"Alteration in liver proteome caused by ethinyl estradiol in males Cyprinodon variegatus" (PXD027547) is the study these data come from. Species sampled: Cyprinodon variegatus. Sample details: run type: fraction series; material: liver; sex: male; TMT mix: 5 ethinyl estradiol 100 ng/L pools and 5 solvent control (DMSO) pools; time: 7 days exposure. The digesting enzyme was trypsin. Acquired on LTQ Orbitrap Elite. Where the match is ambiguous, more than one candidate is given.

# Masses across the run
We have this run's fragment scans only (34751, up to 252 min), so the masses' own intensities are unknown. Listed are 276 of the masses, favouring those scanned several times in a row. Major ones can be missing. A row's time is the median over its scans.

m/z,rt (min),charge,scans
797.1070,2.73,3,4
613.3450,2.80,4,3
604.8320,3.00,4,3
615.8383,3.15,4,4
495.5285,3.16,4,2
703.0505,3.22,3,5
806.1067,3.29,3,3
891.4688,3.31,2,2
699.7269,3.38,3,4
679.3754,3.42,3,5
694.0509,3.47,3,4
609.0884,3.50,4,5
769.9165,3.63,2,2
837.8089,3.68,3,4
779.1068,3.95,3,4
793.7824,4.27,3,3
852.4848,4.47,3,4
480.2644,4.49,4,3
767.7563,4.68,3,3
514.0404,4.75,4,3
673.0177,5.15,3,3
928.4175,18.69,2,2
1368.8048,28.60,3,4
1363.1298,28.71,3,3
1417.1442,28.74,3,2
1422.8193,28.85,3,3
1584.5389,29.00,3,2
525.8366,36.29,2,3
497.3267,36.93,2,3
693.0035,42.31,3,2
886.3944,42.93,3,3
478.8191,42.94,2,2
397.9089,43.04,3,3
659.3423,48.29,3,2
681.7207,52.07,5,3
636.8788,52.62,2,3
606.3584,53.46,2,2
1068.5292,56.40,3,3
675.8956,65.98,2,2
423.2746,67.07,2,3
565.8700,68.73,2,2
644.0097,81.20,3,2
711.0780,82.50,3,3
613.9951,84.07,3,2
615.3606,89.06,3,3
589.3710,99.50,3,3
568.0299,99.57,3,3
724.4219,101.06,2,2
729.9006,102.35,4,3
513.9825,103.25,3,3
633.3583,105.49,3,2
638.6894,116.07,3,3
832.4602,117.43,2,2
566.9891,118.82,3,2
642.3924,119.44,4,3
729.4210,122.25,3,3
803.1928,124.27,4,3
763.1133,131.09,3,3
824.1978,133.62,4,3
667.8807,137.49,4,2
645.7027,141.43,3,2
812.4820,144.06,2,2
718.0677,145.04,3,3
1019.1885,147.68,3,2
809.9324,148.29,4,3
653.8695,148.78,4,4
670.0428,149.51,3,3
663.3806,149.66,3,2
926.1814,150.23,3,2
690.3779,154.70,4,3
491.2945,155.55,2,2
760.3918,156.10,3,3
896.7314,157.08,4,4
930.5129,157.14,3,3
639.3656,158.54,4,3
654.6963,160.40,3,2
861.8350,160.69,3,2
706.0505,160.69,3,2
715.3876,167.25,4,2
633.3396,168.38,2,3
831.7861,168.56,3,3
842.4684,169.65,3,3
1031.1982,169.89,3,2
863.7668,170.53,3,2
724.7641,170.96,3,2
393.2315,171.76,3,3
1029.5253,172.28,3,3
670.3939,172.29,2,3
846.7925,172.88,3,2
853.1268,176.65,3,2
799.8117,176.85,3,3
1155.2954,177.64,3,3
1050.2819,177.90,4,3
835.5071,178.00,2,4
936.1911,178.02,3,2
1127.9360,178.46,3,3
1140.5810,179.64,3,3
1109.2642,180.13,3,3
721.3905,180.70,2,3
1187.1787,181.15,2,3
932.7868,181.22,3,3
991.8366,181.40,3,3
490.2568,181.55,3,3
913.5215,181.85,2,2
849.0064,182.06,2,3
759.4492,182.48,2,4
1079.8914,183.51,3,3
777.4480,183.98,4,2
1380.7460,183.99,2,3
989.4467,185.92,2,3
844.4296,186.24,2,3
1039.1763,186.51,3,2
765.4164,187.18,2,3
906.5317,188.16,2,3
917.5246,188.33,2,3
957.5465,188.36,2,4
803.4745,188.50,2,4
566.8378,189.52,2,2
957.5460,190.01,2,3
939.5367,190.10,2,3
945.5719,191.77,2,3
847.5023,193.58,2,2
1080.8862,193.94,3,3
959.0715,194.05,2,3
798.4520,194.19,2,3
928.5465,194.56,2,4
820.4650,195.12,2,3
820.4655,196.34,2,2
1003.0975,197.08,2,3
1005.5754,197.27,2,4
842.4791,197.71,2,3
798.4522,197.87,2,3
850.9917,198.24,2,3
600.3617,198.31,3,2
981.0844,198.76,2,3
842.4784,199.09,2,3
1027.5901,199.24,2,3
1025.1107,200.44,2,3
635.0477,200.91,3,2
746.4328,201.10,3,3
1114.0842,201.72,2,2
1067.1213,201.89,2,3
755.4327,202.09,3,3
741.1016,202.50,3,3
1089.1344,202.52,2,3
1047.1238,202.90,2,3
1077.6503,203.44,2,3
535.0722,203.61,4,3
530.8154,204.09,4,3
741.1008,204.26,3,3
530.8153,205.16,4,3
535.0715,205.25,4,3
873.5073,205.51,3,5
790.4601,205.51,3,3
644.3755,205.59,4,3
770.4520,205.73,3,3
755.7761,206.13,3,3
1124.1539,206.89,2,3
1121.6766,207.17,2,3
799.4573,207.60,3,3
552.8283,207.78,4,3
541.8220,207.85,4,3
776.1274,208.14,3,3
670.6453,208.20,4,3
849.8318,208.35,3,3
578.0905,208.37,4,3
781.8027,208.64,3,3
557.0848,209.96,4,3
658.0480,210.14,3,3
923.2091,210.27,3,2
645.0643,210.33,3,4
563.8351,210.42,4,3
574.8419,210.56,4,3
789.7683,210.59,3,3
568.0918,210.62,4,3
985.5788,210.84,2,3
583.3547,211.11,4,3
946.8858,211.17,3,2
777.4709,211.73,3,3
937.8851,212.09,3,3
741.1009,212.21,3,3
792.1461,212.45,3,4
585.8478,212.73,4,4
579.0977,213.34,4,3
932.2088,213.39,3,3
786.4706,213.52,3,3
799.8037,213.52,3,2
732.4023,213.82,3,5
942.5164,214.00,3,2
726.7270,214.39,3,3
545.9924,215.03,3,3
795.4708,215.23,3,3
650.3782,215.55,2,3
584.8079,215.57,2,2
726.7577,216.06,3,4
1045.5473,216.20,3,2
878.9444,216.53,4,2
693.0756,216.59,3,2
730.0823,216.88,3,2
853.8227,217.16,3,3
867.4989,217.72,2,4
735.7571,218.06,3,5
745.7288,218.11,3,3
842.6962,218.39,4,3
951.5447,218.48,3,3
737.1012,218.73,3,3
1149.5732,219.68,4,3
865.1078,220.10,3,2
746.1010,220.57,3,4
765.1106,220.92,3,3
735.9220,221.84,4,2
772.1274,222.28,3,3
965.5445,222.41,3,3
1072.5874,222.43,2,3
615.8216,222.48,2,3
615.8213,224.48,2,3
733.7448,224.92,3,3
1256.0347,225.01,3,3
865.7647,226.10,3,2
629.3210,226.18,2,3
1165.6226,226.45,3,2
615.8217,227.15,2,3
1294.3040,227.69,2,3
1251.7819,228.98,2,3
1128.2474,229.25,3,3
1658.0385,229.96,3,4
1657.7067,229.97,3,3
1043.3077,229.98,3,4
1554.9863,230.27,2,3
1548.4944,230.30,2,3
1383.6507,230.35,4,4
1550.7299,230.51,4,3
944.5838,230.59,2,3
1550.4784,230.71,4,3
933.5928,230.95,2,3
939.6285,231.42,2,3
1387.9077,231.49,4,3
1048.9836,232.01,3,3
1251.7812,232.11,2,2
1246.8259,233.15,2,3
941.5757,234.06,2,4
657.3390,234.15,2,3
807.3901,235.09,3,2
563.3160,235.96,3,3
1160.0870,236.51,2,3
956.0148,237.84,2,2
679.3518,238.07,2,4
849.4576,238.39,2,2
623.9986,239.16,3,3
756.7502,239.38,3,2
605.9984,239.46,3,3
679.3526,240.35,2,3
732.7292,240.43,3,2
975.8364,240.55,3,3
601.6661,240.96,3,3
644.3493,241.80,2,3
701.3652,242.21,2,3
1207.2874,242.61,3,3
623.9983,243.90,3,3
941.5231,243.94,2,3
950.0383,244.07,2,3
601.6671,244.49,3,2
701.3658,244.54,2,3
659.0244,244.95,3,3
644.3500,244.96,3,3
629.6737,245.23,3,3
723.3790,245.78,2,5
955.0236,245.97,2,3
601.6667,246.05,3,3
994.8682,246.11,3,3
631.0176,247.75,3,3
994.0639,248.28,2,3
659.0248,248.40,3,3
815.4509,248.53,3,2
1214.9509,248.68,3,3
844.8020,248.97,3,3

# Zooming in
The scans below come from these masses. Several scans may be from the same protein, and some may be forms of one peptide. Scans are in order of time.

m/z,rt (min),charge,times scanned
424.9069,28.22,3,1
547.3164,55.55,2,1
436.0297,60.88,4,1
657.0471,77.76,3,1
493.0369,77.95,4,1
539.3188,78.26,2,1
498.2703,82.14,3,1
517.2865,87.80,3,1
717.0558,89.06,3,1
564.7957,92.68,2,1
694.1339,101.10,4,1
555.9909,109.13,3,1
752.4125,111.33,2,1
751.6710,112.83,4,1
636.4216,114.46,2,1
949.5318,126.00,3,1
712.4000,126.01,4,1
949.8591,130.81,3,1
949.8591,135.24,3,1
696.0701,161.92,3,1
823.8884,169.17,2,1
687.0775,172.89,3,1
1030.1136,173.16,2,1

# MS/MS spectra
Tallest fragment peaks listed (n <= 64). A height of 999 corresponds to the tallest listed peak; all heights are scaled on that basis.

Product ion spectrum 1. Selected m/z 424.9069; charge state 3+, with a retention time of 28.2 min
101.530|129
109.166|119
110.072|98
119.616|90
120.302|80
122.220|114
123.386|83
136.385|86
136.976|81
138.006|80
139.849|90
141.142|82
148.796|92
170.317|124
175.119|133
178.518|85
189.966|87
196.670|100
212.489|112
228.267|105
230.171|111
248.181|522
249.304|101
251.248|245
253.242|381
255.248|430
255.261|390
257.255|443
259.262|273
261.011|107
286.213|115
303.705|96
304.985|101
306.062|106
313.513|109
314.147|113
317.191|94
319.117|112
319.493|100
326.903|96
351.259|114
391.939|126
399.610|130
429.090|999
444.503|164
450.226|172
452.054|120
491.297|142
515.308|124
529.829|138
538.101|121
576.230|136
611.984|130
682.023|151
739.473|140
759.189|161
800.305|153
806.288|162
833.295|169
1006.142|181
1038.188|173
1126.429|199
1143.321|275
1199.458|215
Fragment assignments: -
Call: not identified

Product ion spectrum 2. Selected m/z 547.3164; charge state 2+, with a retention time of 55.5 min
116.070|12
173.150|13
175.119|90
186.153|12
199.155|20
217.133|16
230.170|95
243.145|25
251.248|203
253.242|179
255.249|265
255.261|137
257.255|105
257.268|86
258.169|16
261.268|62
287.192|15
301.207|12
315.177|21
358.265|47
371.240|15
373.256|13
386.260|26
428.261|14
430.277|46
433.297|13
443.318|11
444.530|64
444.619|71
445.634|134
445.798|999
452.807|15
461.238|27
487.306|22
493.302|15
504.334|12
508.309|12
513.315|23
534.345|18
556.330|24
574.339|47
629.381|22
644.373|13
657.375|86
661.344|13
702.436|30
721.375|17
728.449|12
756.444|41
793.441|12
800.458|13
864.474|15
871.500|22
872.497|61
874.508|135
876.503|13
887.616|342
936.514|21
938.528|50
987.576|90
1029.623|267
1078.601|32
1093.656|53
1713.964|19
Fragment assignments: y1+ at 175.119 | whole tag at 230.170 | b1+ at 287.192 | a2+ at 358.265 | y3+ at 373.256 | b2+ at 386.260 | b3+ at 487.306 | b4-H2O+ at 556.330 | b4+ at 574.339 | y6-CH4SO+ at 644.373 | b5-CH4SO+ at 657.375 | b5+ at 721.375 | b6-CH4SO+ at 756.444
Call: (+229.16)-GVTSM(+15.99)VVR (highly likely, 90%)
From: protein-glutamine gamma-glutamyltransferase (A0A3Q2CZ39)

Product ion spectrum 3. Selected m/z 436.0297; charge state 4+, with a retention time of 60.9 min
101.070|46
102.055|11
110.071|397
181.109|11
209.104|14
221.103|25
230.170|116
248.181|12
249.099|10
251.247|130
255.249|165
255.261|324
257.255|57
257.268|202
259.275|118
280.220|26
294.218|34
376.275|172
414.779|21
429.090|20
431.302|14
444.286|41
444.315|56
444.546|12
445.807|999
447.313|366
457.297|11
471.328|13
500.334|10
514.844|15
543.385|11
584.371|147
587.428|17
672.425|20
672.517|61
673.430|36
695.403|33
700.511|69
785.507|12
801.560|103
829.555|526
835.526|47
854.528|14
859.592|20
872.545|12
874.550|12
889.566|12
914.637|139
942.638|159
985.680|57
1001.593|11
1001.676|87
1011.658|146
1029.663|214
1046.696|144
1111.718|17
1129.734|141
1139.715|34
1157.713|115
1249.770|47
Fragment assignments: immonium Q at 101.070 | immonium E at 102.055 | immonium H at 110.071 | internal HA-CO at 181.109 | internal HA at 209.104 | whole tag at 230.170 | b1++ at 294.218 | y1+ at 376.275 | y2+ at 447.313 | y3+ at 584.371 | b1+ at 587.428 | a2+ at 672.517 | y4-NH3+ at 695.403 | b2+ at 700.511 | a3+ at 801.560 | b3+ at 829.555 | a4+ at 914.637 | b4+ at 942.638 | a5+ at 1001.676 | b5-H2O+ at 1011.658 | b5+ at 1029.663 | b6-H2O+ at 1139.715
Call: (+229.16)-K(+229.16)IEISQHAK(+229.16) (almost certain, 99%)
From: Large ribosomal subunit protein eL43 (A0A3Q2FY37)

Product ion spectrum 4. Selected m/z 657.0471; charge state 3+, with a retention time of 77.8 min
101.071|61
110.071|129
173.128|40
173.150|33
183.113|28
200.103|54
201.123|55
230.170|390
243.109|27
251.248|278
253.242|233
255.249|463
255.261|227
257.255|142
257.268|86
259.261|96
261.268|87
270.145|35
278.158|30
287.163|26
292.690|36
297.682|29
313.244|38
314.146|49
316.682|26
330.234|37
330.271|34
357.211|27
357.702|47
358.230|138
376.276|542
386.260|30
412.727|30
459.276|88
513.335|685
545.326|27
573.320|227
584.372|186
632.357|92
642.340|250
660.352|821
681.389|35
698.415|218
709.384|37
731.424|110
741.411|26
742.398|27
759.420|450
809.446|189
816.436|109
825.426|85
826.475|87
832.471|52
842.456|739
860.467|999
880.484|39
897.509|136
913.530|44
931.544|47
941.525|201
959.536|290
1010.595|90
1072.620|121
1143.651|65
Fragment assignments: immonium Q at 101.071 | immonium H at 110.071 | internal VT-CO at 173.128 | internal VT-H2O at 183.113 | internal AQ at 200.103 | internal VT at 201.123 | whole tag at 230.170 | internal QN at 243.109 | y3++ at 292.690 | internal AQN at 314.146 | a1+ at 330.234 | b1+ at 358.230 | y1+ at 376.276 | b2+ at 459.276 | y2+ at 513.335 | a3+ at 545.326 | b3+ at 573.320 | y3+ at 584.372 | a4+ at 632.357 | b4-H2O+ at 642.340 | b4+ at 660.352 | y4-NH3+ at 681.389 | y4+ at 698.415 | a5+ at 731.424 | b5-H2O+ at 741.411 | b5-NH3+ at 742.398 | b5+ at 759.420 | y5-NH3+ at 809.446 | y5+ at 826.475 | a6+ at 832.471 | b6-H2O+ at 842.456 | b6+ at 860.467 | y6-NH3+ at 880.484 | y6+ at 897.509 | a7+ at 931.544 | b7-H2O+ at 941.525 | b7+ at 959.536 | y7+ at 1010.595 | b8+ at 1072.620 | b9+ at 1143.651
Call: (+229.16)-QTNSVTVLAQNAHK(+229.16) (almost certain, 99%)
From: protein-glutamine gamma-glutamyltransferase (A0A3Q2CZ39)

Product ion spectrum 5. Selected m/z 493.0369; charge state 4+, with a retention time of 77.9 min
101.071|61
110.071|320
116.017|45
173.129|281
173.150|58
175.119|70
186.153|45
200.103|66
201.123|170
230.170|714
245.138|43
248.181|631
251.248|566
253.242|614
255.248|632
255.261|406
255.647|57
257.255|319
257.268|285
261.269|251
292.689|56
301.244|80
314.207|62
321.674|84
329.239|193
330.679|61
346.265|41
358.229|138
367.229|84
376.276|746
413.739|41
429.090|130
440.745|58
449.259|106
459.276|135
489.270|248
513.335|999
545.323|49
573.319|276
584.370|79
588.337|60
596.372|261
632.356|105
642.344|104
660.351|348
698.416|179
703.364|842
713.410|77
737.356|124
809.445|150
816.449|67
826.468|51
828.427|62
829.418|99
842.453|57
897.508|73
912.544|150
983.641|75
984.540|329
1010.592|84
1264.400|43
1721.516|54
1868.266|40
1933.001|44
Same neutral mass as scan 4, in a different charge state and at about the same time. The peaks in common include that scan's y1+, y2+, y3+, y3++, y4+, y5+, y6+ and y7+.
Fragment assignments: immonium Q at 101.071 | immonium H at 110.071 | whole tag at 230.170 | y3++ at 292.689 | internal TVL at 314.207 | b1+ at 358.229 | y1+ at 376.276 | y5++ at 413.739 | y6-NH3++ at 440.745 | y6++ at 449.259 | b2+ at 459.276 | y2+ at 513.335 | a3+ at 545.323 | b3+ at 573.319 | y3+ at 584.370 | a4+ at 632.356 | b4-H2O+ at 642.344 | b4+ at 660.351 | y4+ at 698.416 | y5-NH3+ at 809.445 | y5+ at 826.468 | b6-H2O+ at 842.453 | y6+ at 897.508 | y7+ at 1010.592
Call: (+229.16)-QTNSVTVLAQNAHK(+229.16) (almost certain, 99%)
From: protein-glutamine gamma-glutamyltransferase (A0A3Q2CZ39)

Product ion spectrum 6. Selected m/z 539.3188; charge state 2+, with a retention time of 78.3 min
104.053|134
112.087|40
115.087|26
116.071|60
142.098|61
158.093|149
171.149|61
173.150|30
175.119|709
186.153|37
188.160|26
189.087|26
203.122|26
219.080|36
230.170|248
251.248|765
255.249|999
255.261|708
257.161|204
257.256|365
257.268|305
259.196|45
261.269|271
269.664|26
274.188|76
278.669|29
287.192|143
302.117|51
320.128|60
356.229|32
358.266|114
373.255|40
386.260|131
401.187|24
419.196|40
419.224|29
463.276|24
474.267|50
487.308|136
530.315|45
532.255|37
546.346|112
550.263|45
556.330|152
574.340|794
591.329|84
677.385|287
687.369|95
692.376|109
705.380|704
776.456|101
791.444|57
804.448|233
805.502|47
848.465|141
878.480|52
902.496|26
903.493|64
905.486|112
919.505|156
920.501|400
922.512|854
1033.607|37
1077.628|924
Relative to scan 2, the neutral mass is about 16.00 Da lighter. The peaks in common include that scan's b1+, b2+, b3+, b4+, y1+ and y3+. Moved by the same mass: scan 2's b5+ to 705.380.
Fragment assignments: immonium M at 104.053 | immonium R-NH3 at 112.087 | y1-NH3+ at 158.093 | y1+ at 175.119 | whole tag at 230.170 | y2-NH3+ at 257.161 | a1+ at 259.196 | y2+ at 274.188 | b1+ at 287.192 | internal TSM-H2O at 302.117 | internal TSM at 320.128 | y3-NH3+ at 356.229 | a2+ at 358.266 | y3+ at 373.255 | b2+ at 386.260 | internal VTSM at 419.196 | b3+ at 487.308 | precursor-H2O++ at 530.315 | a4+ at 546.346 | b4-H2O+ at 556.330 | b4+ at 574.340 | y5+ at 591.329 | a5+ at 677.385 | b5-H2O+ at 687.369 | y6+ at 692.376 | b5+ at 705.380 | a6+ at 776.456 | y7+ at 791.444 | b6+ at 804.448 | precursor+ at 1077.628
Call: (+229.16)-GVTSMVVR (almost certain, 99%)
From: protein-glutamine gamma-glutamyltransferase (A0A3Q2CZ39)

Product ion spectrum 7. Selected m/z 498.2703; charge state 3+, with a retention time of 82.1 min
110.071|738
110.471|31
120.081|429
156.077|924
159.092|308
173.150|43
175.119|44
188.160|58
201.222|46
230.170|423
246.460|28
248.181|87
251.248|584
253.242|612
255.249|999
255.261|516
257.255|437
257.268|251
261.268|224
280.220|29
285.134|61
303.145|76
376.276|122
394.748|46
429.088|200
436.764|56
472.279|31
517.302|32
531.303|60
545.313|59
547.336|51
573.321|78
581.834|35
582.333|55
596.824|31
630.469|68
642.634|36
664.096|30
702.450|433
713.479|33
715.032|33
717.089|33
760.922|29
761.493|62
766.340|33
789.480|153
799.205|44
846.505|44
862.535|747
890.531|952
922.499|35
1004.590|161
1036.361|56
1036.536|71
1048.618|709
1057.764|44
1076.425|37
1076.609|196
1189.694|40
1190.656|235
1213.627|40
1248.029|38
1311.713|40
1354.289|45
Fragment assignments: immonium H at 110.071 | immonium F at 120.081 | y1+ at 156.077 | immonium W at 159.092 | whole tag at 230.170 | y2-H2O+ at 285.134 | y2+ at 303.145 | b4-H2O++ at 436.764 | b2+ at 702.450 | a3+ at 761.493 | b3+ at 789.480 | a4+ at 862.535 | b4+ at 890.531 | a5+ at 1048.618 | b5+ at 1076.609 | b6+ at 1190.656
Call: (+229.16)-K(+229.16)DSTWNFH (almost certain, 98%)
From: protein-glutamine gamma-glutamyltransferase (A0A3Q2CZ39)

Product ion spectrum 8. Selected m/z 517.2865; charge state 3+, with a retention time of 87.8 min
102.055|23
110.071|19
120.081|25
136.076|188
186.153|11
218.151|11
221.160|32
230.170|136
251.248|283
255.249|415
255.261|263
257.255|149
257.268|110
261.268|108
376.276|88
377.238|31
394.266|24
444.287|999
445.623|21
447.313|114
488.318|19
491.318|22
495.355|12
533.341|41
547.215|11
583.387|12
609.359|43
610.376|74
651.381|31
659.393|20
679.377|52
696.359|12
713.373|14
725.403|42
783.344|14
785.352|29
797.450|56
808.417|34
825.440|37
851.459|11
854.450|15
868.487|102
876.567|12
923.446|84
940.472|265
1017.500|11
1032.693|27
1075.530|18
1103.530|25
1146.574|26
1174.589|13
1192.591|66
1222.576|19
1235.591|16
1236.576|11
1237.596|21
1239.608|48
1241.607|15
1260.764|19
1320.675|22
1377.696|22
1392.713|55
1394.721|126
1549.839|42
Fragment assignments: immonium E at 102.055 | immonium F at 120.081 | immonium Y at 136.076 | whole tag at 230.170 | y1+ at 376.276 | b1+ at 377.238 | y2+ at 447.313 | b2+ at 533.341 | y3+ at 610.376 | b3-NH3+ at 679.377 | y4+ at 725.403 | a4+ at 797.450 | b4-NH3+ at 808.417 | b4+ at 825.440 | y5+ at 854.450 | b5-NH3+ at 923.446 | b5+ at 940.472 | y6+ at 1017.500 | b6+ at 1103.530 | precursor+ at 1549.839
Call: (+229.16)-FRYEDYAK(+229.16) (almost certain, 99%)
From: protein-glutamine gamma-glutamyltransferase (A0A3Q2CZ39)

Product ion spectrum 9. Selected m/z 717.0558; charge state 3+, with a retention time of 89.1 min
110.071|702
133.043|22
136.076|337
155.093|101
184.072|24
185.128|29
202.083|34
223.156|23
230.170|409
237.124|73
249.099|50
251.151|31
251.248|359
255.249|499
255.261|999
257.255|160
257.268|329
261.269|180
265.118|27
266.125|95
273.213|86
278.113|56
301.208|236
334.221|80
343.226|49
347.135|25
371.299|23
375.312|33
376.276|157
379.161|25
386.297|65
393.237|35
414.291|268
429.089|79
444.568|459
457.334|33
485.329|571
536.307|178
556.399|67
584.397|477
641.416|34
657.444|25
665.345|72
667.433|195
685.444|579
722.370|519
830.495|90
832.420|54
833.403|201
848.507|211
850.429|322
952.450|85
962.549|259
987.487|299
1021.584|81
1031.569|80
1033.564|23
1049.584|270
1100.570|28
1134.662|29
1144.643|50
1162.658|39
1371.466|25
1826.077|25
Fragment assignments: immonium H at 110.071 | immonium C(cam) at 133.043 | immonium Y at 136.076 | internal NS-H2O at 184.072 | internal IA at 185.128 | internal NS at 202.083 | internal LH-CO at 223.156 | whole tag at 230.170 | internal TY-CO at 237.124 | internal LH at 251.151 | internal TY at 265.118 | internal HQ at 266.125 | a1+ at 273.213 | internal YN at 278.113 | b1+ at 301.208 | y1+ at 376.276 | internal TYN at 379.161 | a2+ at 386.297 | b2+ at 414.291 | a3+ at 457.334 | b3+ at 485.329 | y2+ at 536.307 | a4+ at 556.399 | b4+ at 584.397 | y3+ at 665.345 | b5-H2O+ at 667.433 | b5+ at 685.444 | y4+ at 722.370 | b6-H2O+ at 830.495 | y5-H2O+ at 832.420 | y5-NH3+ at 833.403 | b6+ at 848.507 | y5+ at 850.429 | b7+ at 962.549 | y6+ at 987.487 | a8+ at 1021.584 | b8-H2O+ at 1031.569 | b8+ at 1049.584 | y7+ at 1100.570 | b9+ at 1162.658
Call: (+229.16)-AIAVTYNSLHQGEC(+57.02)K(+229.16) (almost certain, 99%)
From: protein-glutamine gamma-glutamyltransferase (A0A3Q2CZ39)

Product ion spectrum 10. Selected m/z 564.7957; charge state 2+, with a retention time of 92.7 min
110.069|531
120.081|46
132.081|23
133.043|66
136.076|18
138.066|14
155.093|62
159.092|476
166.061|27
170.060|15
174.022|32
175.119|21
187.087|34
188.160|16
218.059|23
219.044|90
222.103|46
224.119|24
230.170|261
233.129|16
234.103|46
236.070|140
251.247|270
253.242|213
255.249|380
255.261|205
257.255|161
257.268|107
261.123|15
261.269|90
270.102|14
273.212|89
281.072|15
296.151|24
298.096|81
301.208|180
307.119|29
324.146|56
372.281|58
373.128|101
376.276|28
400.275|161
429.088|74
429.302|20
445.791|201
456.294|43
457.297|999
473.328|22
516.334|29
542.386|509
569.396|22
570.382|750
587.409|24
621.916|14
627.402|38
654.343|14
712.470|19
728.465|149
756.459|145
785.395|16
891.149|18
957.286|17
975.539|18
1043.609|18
Fragment assignments: immonium H at 110.069 | immonium C(cam) at 133.043 | immonium W at 159.092 | y2-H2O+ at 218.059 | whole tag at 230.170 | y2+ at 236.070 | internal HC(+57.02)-CO at 270.102 | a1+ at 273.212 | internal WH-CO at 296.151 | internal HC(+57.02) at 298.096 | b1+ at 301.208 | internal WH at 324.146 | a2+ at 372.281 | y3+ at 373.128 | b2+ at 400.275 | a3+ at 429.302 | b3+ at 457.297 | a4+ at 542.386 | b4+ at 570.382 | a5+ at 728.465 | b5+ at 756.459
Call: (+229.16)-AVGIWHC(+57.02)G (almost certain, 98%)
From: Large ribosomal subunit protein eL43 (A0A3Q2FY37)

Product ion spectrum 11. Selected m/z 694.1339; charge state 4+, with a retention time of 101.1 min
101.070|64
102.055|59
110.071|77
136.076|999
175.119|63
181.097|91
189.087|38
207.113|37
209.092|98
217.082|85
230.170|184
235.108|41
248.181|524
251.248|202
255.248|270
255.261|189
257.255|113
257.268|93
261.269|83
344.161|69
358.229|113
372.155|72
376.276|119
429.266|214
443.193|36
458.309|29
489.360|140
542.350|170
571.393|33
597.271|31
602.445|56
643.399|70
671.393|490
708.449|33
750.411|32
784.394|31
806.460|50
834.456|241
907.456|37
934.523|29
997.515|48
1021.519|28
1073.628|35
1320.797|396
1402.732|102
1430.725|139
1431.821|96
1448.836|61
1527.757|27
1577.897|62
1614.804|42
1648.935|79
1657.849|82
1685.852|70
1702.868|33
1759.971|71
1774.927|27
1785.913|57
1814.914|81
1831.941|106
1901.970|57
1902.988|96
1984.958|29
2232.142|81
Fragment assignments: immonium Q at 101.070 | immonium E at 102.055 | whole tag at 230.170 | y1+ at 376.276 | y2+ at 489.360 | y3+ at 602.445 | b7+ at 784.394 | b14++ at 907.456 | a10+ at 1402.732 | b10+ at 1430.725 | b12+ at 1614.804 | a13+ at 1657.849 | b13+ at 1685.852
Call: RLTPSNDEC(+57.02)K(+229.16)PSAQLNMLIK(+229.16) (highly likely, 90%)
From: protein-glutamine gamma-glutamyltransferase (A0A3Q2CZ39)

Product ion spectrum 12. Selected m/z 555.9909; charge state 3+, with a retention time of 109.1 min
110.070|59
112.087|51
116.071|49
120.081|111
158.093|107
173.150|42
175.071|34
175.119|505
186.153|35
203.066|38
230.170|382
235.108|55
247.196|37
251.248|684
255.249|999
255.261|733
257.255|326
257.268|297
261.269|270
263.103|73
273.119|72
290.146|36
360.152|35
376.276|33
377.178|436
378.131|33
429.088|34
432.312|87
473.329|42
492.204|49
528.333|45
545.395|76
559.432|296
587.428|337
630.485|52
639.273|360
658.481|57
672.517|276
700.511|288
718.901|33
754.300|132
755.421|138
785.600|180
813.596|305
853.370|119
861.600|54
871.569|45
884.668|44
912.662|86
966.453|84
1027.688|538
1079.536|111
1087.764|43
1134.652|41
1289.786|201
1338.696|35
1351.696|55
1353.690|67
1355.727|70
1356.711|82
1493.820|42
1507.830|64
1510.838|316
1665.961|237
Fragment assignments: immonium R-NH3 at 112.087 | immonium F at 120.081 | y1-NH3+ at 158.093 | internal DS-CO at 175.071 | y1+ at 175.119 | internal DS at 203.066 | whole tag at 230.170 | internal DF-CO at 235.108 | internal DF at 263.103 | y2-NH3+ at 273.119 | y2+ at 290.146 | y3-NH3+ at 360.152 | y3+ at 377.178 | internal DFD at 378.131 | y4+ at 492.204 | a1+ at 559.432 | b1+ at 587.428 | y5+ at 639.273 | a2+ at 672.517 | b2+ at 700.511 | y6+ at 754.300 | a3+ at 785.600 | b3+ at 813.596 | y7+ at 853.370 | a4+ at 884.668 | b4+ at 912.662 | y8+ at 966.453 | b5+ at 1027.688 | y9+ at 1079.536 | b7+ at 1289.786 | precursor+ at 1665.961
Call: (+229.16)-K(+229.16)LLVDFDSDR (almost certain, 99%)
From: protein-glutamine gamma-glutamyltransferase (A0A3Q2CZ39)

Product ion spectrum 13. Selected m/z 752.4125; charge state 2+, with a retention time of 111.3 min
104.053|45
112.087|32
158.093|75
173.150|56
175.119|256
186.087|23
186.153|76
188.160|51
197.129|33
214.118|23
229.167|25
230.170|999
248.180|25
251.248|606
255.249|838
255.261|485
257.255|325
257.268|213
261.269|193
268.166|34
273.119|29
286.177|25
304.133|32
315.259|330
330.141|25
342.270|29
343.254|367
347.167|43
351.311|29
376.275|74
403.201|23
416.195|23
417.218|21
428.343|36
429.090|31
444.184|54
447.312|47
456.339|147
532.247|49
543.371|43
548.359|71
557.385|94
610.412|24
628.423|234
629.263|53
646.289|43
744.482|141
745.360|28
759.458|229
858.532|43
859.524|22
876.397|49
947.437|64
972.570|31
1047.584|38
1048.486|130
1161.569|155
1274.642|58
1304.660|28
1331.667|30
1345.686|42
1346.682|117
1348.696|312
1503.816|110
Fragment assignments: immonium M at 104.053 | immonium R-NH3 at 112.087 | y1-NH3+ at 158.093 | y1+ at 175.119 | whole tag at 230.170 | internal ITA-H2O at 268.166 | y2-NH3+ at 273.119 | internal ITA at 286.177 | internal TAM at 304.133 | a1+ at 315.259 | y3-NH3+ at 330.141 | b1+ at 343.254 | y3+ at 347.167 | internal TAMV at 403.201 | internal AMVN at 416.195 | internal ITAM at 417.218 | a2+ at 428.343 | y4-NH3+ at 444.184 | b2+ at 456.339 | y5+ at 532.247 | b3+ at 557.385 | b4-H2O+ at 610.412 | b4+ at 628.423 | y6-NH3+ at 629.263 | y6+ at 646.289 | y7+ at 745.360 | b5+ at 759.458 | b6+ at 858.532 | y8+ at 876.397 | y9+ at 947.437 | b7+ at 972.570 | y10+ at 1048.486 | y11+ at 1161.569 | precursor+ at 1503.816
Call: (+229.16)-IITAMVNANGDR (almost certain, 99%)
From: protein-glutamine gamma-glutamyltransferase (A0A3Q2CZ39)
Probably co-isolated: (+229.16)-LLSTDPVTAK(+229.16) (2+, m/z 751.96): y1+ at 376.275 | y2+ at 447.312 | b3+ at 543.371 | y3+ at 548.359 | y5+ at 744.482 | y8+ at 1047.584

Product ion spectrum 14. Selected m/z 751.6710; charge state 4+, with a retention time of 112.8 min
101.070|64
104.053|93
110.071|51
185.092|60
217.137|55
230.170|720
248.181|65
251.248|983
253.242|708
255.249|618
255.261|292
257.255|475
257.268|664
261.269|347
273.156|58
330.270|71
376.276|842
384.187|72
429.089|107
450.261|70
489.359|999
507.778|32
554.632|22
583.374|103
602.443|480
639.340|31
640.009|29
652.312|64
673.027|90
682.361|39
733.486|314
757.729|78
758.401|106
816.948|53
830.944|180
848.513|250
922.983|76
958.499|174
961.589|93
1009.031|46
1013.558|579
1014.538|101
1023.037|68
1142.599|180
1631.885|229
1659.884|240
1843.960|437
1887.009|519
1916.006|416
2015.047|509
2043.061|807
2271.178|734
Against scan 11, this peptide measures about 230.15 Da heavier. Shared peaks include that scan's y1+, y2+ and y3+. Shifted by that mass: that scan's b7+ to 1014.538, b13+ to 1916.006.
Fragment assignments: immonium Q at 101.070 | immonium M at 104.053 | whole tag at 230.170 | y1+ at 376.276 | internal PSAQ at 384.187 | b6++ at 450.261 | y2+ at 489.359 | b7++ at 507.778 | b3-NH3+ at 583.374 | y3+ at 602.443 | b13+++ at 639.340 | b9++ at 652.312 | y4+ at 733.486 | b16+++ at 757.729 | b10++ at 830.944 | b12++ at 922.983 | b13++ at 958.499 | b7+ at 1014.538 | b13+ at 1916.006 | b16+ at 2271.178
Call: (+229.16)-RLTPSN(+0.98)DEC(+57.02)K(+229.16)PSAQLNMLIK(+229.16) (about even, 60%); alternatively (+229.16)-RLTPSNDEC(+57.02)K(+229.16)PSAQLN(+0.98)MLIK(+229.16) (less likely, 30%)
Localization is not certain.
From: protein-glutamine gamma-glutamyltransferase (A0A3Q2CZ39)

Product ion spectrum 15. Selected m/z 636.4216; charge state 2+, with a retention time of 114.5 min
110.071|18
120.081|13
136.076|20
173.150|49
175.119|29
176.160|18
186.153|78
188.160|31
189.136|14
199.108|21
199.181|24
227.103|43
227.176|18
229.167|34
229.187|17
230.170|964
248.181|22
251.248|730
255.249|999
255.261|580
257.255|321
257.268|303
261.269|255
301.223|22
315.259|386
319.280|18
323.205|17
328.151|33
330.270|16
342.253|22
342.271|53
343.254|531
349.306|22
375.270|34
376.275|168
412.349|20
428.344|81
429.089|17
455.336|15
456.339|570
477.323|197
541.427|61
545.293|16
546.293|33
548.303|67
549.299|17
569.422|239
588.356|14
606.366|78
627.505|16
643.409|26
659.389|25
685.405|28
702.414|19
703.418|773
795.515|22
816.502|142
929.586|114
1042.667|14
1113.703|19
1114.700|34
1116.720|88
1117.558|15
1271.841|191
Fragment assignments: whole tag at 230.170 | a1+ at 315.259 | internal PET at 328.151 | b1+ at 343.254 | y1+ at 376.275 | a2+ at 428.344 | b2+ at 456.339 | y2+ at 477.323 | a3+ at 541.427 | b3+ at 569.422 | y3-H2O+ at 588.356 | y3+ at 606.366 | y4-H2O+ at 685.405 | y4+ at 703.418 | b5+ at 795.515 | y5+ at 816.502 | y6+ at 929.586 | precursor+ at 1271.841
Call: (+229.16)-ILLPETK(+229.16) (highly likely, 95%)
From: Soluble calcium-activated nucleotidase 1 (A0A3Q2E1T9)

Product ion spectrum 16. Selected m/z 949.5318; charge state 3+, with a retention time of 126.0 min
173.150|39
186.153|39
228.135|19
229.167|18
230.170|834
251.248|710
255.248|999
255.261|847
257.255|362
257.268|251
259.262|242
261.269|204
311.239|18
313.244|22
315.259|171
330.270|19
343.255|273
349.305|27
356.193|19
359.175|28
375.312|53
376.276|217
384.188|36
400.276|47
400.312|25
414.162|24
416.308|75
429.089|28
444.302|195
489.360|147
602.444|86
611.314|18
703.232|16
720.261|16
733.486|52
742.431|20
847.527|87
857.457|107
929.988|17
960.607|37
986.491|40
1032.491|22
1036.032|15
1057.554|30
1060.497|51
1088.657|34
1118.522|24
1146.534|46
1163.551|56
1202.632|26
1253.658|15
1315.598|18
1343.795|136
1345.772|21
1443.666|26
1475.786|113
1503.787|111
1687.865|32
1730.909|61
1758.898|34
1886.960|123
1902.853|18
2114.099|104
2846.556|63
Relative to scan 11, this peptide measures about 73.07 Da heavier. Shared peaks include that scan's y1+, y2+ and y3+. Moved by the same mass: that scan's b7+ to 857.457 (b6+ here), b10+ to 1503.787 (b9+ here), b12+ to 1687.865 (b11+ here), b13+ to 1758.898 (b12+ here).
Fragment assignments: whole tag at 230.170 | a1+ at 315.259 | b1+ at 343.255 | internal QLN at 356.193 | internal LNM at 359.175 | y1+ at 376.276 | internal PSAQ at 384.188 | internal PSND at 414.162 | a2+ at 416.308 | b2+ at 444.302 | y2+ at 489.360 | y3+ at 602.444 | internal PSAQLN at 611.314 | internal PSNDEC(+57.02) at 703.232 | y4+ at 733.486 | b5+ at 742.431 | y5+ at 847.527 | b6+ at 857.457 | y6+ at 960.607 | b7+ at 986.491 | b15++ at 1057.554 | y7+ at 1088.657 | b8+ at 1146.534 | y10+ at 1343.795 | a9+ at 1475.786 | b9+ at 1503.787 | b11+ at 1687.865 | a12+ at 1730.909 | b12+ at 1758.898 | b13+ at 1886.960 | b15+ at 2114.099 | precursor+ at 2846.556
Call: (+229.16)-LTPSNDEC(+57.02)K(+229.16)PSAQLNMLIK(+229.16) (almost certain, 99%)
From: protein-glutamine gamma-glutamyltransferase (A0A3Q2CZ39)

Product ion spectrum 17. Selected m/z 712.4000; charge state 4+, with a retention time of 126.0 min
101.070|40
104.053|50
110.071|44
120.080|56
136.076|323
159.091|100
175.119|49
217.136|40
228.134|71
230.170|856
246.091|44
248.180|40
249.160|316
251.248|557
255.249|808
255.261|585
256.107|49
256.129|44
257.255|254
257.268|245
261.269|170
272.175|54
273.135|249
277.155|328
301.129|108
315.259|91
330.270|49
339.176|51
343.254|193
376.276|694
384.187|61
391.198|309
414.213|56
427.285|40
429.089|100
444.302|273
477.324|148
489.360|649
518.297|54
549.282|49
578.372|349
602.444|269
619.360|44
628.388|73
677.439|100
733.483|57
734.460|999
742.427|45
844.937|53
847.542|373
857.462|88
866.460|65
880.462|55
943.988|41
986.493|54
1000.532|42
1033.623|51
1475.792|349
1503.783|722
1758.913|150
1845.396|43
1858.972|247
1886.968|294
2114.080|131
The same neutral mass as scan 16, at another charge and at about the same time. Shared peaks include that scan's b9+, b12+, b13+, b15+, y1+, y2+, y3+ and y4+.
Fragment assignments: immonium Q at 101.070 | immonium M at 104.053 | whole tag at 230.170 | internal PSA at 256.129 | a1+ at 315.259 | b1+ at 343.254 | y1+ at 376.276 | internal PSAQ at 384.187 | b2+ at 444.302 | y2+ at 489.360 | y3+ at 602.444 | b4+ at 628.388 | y4+ at 733.483 | b5+ at 742.427 | b6+ at 857.462 | b13++ at 943.988 | b7+ at 986.493 | b14++ at 1000.532 | a9+ at 1475.792 | b9+ at 1503.783 | b12+ at 1758.913 | a13+ at 1858.972 | b13+ at 1886.968 | b15+ at 2114.080
Call: (+229.16)-LTPSNDEC(+57.02)K(+229.16)PSAQLNMLIK(+229.16) (almost certain, 99%)
From: protein-glutamine gamma-glutamyltransferase (A0A3Q2CZ39)

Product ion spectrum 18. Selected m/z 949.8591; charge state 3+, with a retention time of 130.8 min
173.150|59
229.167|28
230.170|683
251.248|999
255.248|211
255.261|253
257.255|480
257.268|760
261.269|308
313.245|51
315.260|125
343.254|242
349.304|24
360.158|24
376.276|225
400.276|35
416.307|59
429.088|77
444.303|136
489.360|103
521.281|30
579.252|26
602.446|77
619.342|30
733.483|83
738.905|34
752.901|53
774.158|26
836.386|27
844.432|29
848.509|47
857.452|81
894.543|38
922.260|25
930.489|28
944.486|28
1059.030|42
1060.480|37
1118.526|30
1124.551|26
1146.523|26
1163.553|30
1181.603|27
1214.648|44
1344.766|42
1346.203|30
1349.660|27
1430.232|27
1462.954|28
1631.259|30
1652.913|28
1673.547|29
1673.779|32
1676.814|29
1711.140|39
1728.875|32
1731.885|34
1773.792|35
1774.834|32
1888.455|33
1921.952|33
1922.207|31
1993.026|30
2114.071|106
Relative to scan 16, this peptide measures about 0.98 Da heavier. Recurring here: scan 16's b1+, b2+, b6+, b8+, y1+, y2+, y3+ and y4+. Shifted by that mass: that scan's y5+ to 848.509, y10+ to 1344.766.
Fragment assignments: whole tag at 230.170 | a1+ at 315.260 | b1+ at 343.254 | y1+ at 376.276 | a2+ at 416.307 | b2+ at 444.303 | y2+ at 489.360 | y3+ at 602.446 | y4+ at 733.483 | b11++ at 844.432 | y5+ at 848.509 | b6+ at 857.452 | a8+ at 1118.526 | b8+ at 1146.523 | y10+ at 1344.766
Call: (+229.16)-LTPSNDEC(+57.02)K(+229.16)PSAQLN(+0.98)MLIK(+229.16) (highly likely, 90%)
From: protein-glutamine gamma-glutamyltransferase (A0A3Q2CZ39)

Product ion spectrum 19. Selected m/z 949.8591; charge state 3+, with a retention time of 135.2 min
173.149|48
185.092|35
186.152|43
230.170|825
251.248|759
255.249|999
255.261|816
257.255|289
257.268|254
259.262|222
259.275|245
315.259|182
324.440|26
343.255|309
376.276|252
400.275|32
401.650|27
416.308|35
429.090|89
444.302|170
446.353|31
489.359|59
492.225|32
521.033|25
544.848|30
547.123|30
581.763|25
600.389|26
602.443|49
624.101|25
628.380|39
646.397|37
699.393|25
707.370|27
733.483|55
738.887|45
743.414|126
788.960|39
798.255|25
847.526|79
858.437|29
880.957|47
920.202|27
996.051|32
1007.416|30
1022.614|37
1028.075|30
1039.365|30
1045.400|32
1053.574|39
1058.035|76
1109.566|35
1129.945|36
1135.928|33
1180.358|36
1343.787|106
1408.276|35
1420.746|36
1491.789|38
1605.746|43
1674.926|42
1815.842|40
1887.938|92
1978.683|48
Same precursor as scan 18, but 4 min later. A modification may sit on another residue here, which would move the fragments between the two sites. The peaks in common include scan 18's b1+, b2+, y1+, y2+, y3+ and y4+.
Fragment assignments: whole tag at 230.170 | a1+ at 315.259 | b1+ at 343.255 | y1+ at 376.276 | a2+ at 416.308 | b2+ at 444.302 | y2+ at 489.359 | a4+ at 600.389 | y3+ at 602.443 | b4+ at 628.380 | y4+ at 733.483 | b5+ at 743.414 | y5+ at 847.526 | b6+ at 858.437 | b15++ at 1058.035 | y10+ at 1343.787 | b13+ at 1887.938
Call: (+229.16)-LTPSN(+0.98)DEC(+57.02)K(+229.16)PSAQLNMLIK(+229.16) (almost certain, 98%)
From: protein-glutamine gamma-glutamyltransferase (A0A3Q2CZ39)

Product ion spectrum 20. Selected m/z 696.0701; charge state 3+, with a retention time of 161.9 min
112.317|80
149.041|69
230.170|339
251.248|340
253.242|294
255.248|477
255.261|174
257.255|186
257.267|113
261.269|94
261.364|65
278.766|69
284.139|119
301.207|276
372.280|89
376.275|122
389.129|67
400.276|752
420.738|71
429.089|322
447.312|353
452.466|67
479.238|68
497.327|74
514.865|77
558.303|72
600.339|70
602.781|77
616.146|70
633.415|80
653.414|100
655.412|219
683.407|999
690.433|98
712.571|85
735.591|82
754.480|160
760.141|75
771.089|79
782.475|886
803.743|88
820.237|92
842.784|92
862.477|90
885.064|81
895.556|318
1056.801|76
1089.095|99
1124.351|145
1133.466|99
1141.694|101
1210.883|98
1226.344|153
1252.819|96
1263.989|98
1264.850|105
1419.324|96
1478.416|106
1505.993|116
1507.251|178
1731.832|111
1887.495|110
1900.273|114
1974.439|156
Fragment assignments: whole tag at 230.170 | b1+ at 301.207 | a2+ at 372.280 | y1+ at 376.275 | internal TDGD at 389.129 | b2+ at 400.276 | y2+ at 447.312 | b3+ at 497.327 | y4+ at 633.415 | a4+ at 655.412 | b4+ at 683.407 | y5+ at 690.433 | a5+ at 754.480 | b5+ at 782.475 | y7+ at 862.477 | b6+ at 895.556
Call: (+229.16)-AVPWVILTDGDGSVAK(+229.16) (almost certain, 99%)
From: Soluble calcium-activated nucleotidase 1 (A0A3Q2E1T9)

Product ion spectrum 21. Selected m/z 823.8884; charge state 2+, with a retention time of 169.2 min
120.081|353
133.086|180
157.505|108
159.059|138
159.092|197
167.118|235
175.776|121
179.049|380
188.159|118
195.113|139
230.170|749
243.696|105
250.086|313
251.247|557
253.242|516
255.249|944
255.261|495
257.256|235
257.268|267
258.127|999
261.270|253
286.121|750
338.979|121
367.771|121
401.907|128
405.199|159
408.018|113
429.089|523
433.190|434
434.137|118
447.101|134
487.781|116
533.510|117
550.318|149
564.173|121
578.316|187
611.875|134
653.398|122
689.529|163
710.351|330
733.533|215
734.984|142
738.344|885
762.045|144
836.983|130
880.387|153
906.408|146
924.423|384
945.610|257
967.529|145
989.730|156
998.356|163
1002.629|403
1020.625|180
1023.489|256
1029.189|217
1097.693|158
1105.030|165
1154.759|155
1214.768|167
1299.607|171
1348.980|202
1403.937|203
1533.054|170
Fragment assignments: immonium F at 120.081 | immonium W at 159.092 | y1+ at 179.049 | whole tag at 230.170 | y2+ at 250.086 | a3+ at 550.318 | b3+ at 578.316 | a4+ at 710.351 | b4+ at 738.344 | b5-H2O+ at 906.408 | b5+ at 924.423 | b6+ at 1023.489
Call: (+229.16)-YGQC(+57.02)WVFAGVAC(+57.02) (almost certain, 99%)
From: protein-glutamine gamma-glutamyltransferase (A0A3Q2CZ39)

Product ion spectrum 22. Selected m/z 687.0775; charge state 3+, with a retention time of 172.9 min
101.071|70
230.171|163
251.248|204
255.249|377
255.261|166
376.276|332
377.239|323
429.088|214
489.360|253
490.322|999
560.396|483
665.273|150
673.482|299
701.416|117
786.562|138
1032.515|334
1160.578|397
Fragment assignments: immonium Q at 101.071 | whole tag at 230.171 | y1+ at 376.276 | b1+ at 377.239 | y2+ at 489.360 | b2+ at 490.322 | y3+ at 560.396 | y4+ at 673.482 | b4+ at 701.416 | y5+ at 786.562 | b7+ at 1032.515 | b8+ at 1160.578
Call: (+229.16)-FIPNTDDQIILALK(+229.16) (almost certain, 99%)
From: Soluble calcium-activated nucleotidase 1 (A0A3Q2E1T9)

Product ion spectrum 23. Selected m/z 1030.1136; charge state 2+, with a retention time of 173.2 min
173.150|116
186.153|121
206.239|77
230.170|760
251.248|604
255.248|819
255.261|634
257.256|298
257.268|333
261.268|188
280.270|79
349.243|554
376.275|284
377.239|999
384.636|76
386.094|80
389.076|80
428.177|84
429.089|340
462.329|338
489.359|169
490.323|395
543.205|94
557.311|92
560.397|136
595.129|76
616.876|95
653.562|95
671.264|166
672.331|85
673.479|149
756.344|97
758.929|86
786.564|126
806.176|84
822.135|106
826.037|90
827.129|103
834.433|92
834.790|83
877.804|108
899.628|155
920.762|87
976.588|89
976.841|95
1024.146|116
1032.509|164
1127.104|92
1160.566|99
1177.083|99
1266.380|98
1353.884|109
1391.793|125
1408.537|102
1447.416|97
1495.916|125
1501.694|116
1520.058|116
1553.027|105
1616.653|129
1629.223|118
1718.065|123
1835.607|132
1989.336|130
The same neutral mass as scan 22, in a different charge state and at about the same time. The peaks in common include that scan's b2+, b7+, b8+, y1+, y2+, y3+, y4+ and y5+.
Fragment assignments: whole tag at 230.170 | a1+ at 349.243 | y1+ at 376.275 | b1+ at 377.239 | internal PNTD at 428.177 | a2+ at 462.329 | y2+ at 489.359 | b2+ at 490.323 | internal PNTDD at 543.205 | y3+ at 560.397 | internal PNTDDQ at 671.264 | y4+ at 673.479 | y5+ at 786.564 | b7+ at 1032.509 | b8+ at 1160.566
Call: (+229.16)-FIPNTDDQIILALK(+229.16) (almost certain, 99%)
From: Soluble calcium-activated nucleotidase 1 (A0A3Q2E1T9)

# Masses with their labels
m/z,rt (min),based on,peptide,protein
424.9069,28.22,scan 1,not assigned,-
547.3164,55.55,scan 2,(+229.16)-GVTSM(+15.99)VVR,protein-glutamine gamma-glutamyltransferase (A0A3Q2CZ39)
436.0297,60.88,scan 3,(+229.16)-K(+229.16)IEISQHAK(+229.16),Large ribosomal subunit protein eL43 (A0A3Q2FY37)
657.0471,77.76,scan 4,(+229.16)-QTNSVTVLAQNAHK(+229.16),protein-glutamine gamma-glutamyltransferase (A0A3Q2CZ39)
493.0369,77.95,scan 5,(+229.16)-QTNSVTVLAQNAHK(+229.16),protein-glutamine gamma-glutamyltransferase (A0A3Q2CZ39)
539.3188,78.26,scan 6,(+229.16)-GVTSMVVR,protein-glutamine gamma-glutamyltransferase (A0A3Q2CZ39)
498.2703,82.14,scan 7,(+229.16)-K(+229.16)DSTWNFH,protein-glutamine gamma-glutamyltransferase (A0A3Q2CZ39)
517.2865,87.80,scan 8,(+229.16)-FRYEDYAK(+229.16),protein-glutamine gamma-glutamyltransferase (A0A3Q2CZ39)
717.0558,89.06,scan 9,(+229.16)-AIAVTYNSLHQGEC(+57.02)K(+229.16),protein-glutamine gamma-glutamyltransferase (A0A3Q2CZ39)
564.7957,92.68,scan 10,(+229.16)-AVGIWHC(+57.02)G,Large ribosomal subunit protein eL43 (A0A3Q2FY37)
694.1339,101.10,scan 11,RLTPSNDEC(+57.02)K(+229.16)PSAQLNMLIK(+229.16),protein-glutamine gamma-glutamyltransferase (A0A3Q2CZ39)
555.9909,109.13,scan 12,(+229.16)-K(+229.16)LLVDFDSDR,protein-glutamine gamma-glutamyltransferase (A0A3Q2CZ39)
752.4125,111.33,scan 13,(+229.16)-IITAMVNANGDR,protein-glutamine gamma-glutamyltransferase (A0A3Q2CZ39)
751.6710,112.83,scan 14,(+229.16)-RLTPSN(+0.98)DEC(+57.02)K(+229.16)PSAQLNMLIK(+229.16) (site uncertain),protein-glutamine gamma-glutamyltransferase (A0A3Q2CZ39)
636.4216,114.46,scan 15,(+229.16)-ILLPETK(+229.16),Soluble calcium-activated nucleotidase 1 (A0A3Q2E1T9)
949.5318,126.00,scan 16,(+229.16)-LTPSNDEC(+57.02)K(+229.16)PSAQLNMLIK(+229.16),protein-glutamine gamma-glutamyltransferase (A0A3Q2CZ39)
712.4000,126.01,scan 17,(+229.16)-LTPSNDEC(+57.02)K(+229.16)PSAQLNMLIK(+229.16),protein-glutamine gamma-glutamyltransferase (A0A3Q2CZ39)
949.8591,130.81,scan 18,(+229.16)-LTPSNDEC(+57.02)K(+229.16)PSAQLN(+0.98)MLIK(+229.16),protein-glutamine gamma-glutamyltransferase (A0A3Q2CZ39)
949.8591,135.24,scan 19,(+229.16)-LTPSN(+0.98)DEC(+57.02)K(+229.16)PSAQLNMLIK(+229.16),protein-glutamine gamma-glutamyltransferase (A0A3Q2CZ39)
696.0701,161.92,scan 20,(+229.16)-AVPWVILTDGDGSVAK(+229.16),Soluble calcium-activated nucleotidase 1 (A0A3Q2E1T9)
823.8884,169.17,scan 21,(+229.16)-YGQC(+57.02)WVFAGVAC(+57.02),protein-glutamine gamma-glutamyltransferase (A0A3Q2CZ39)
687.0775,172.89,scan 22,(+229.16)-FIPNTDDQIILALK(+229.16),Soluble calcium-activated nucleotidase 1 (A0A3Q2E1T9)
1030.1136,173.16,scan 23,(+229.16)-FIPNTDDQIILALK(+229.16),Soluble calcium-activated nucleotidase 1 (A0A3Q2E1T9)

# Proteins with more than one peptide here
- Scans 2, 4, 5, 6, 7, 8, 9, 11, 12, 13, 14, 16, 17, 18, 19 and 21: 10 peptides of protein-glutamine gamma-glutamyltransferase (A0A3Q2CZ39). These scans cover residues 218-229, 269-280, 321-328, 455-474, 506-520, 522-535, 540-547, 656-665 and 671-678 of its 692 residues.
- Scans 3 and 10: 2 peptides of Large ribosomal subunit protein eL43 (A0A3Q2FY37). These scans cover residues 28-36 and 51-58 of its 92 residues.
- Scans 15, 20, 22 and 23: 3 peptides of Soluble calcium-activated nucleotidase 1 (A0A3Q2E1T9). These scans cover residues 219-234, 373-386 and 407-413 of its 425 residues.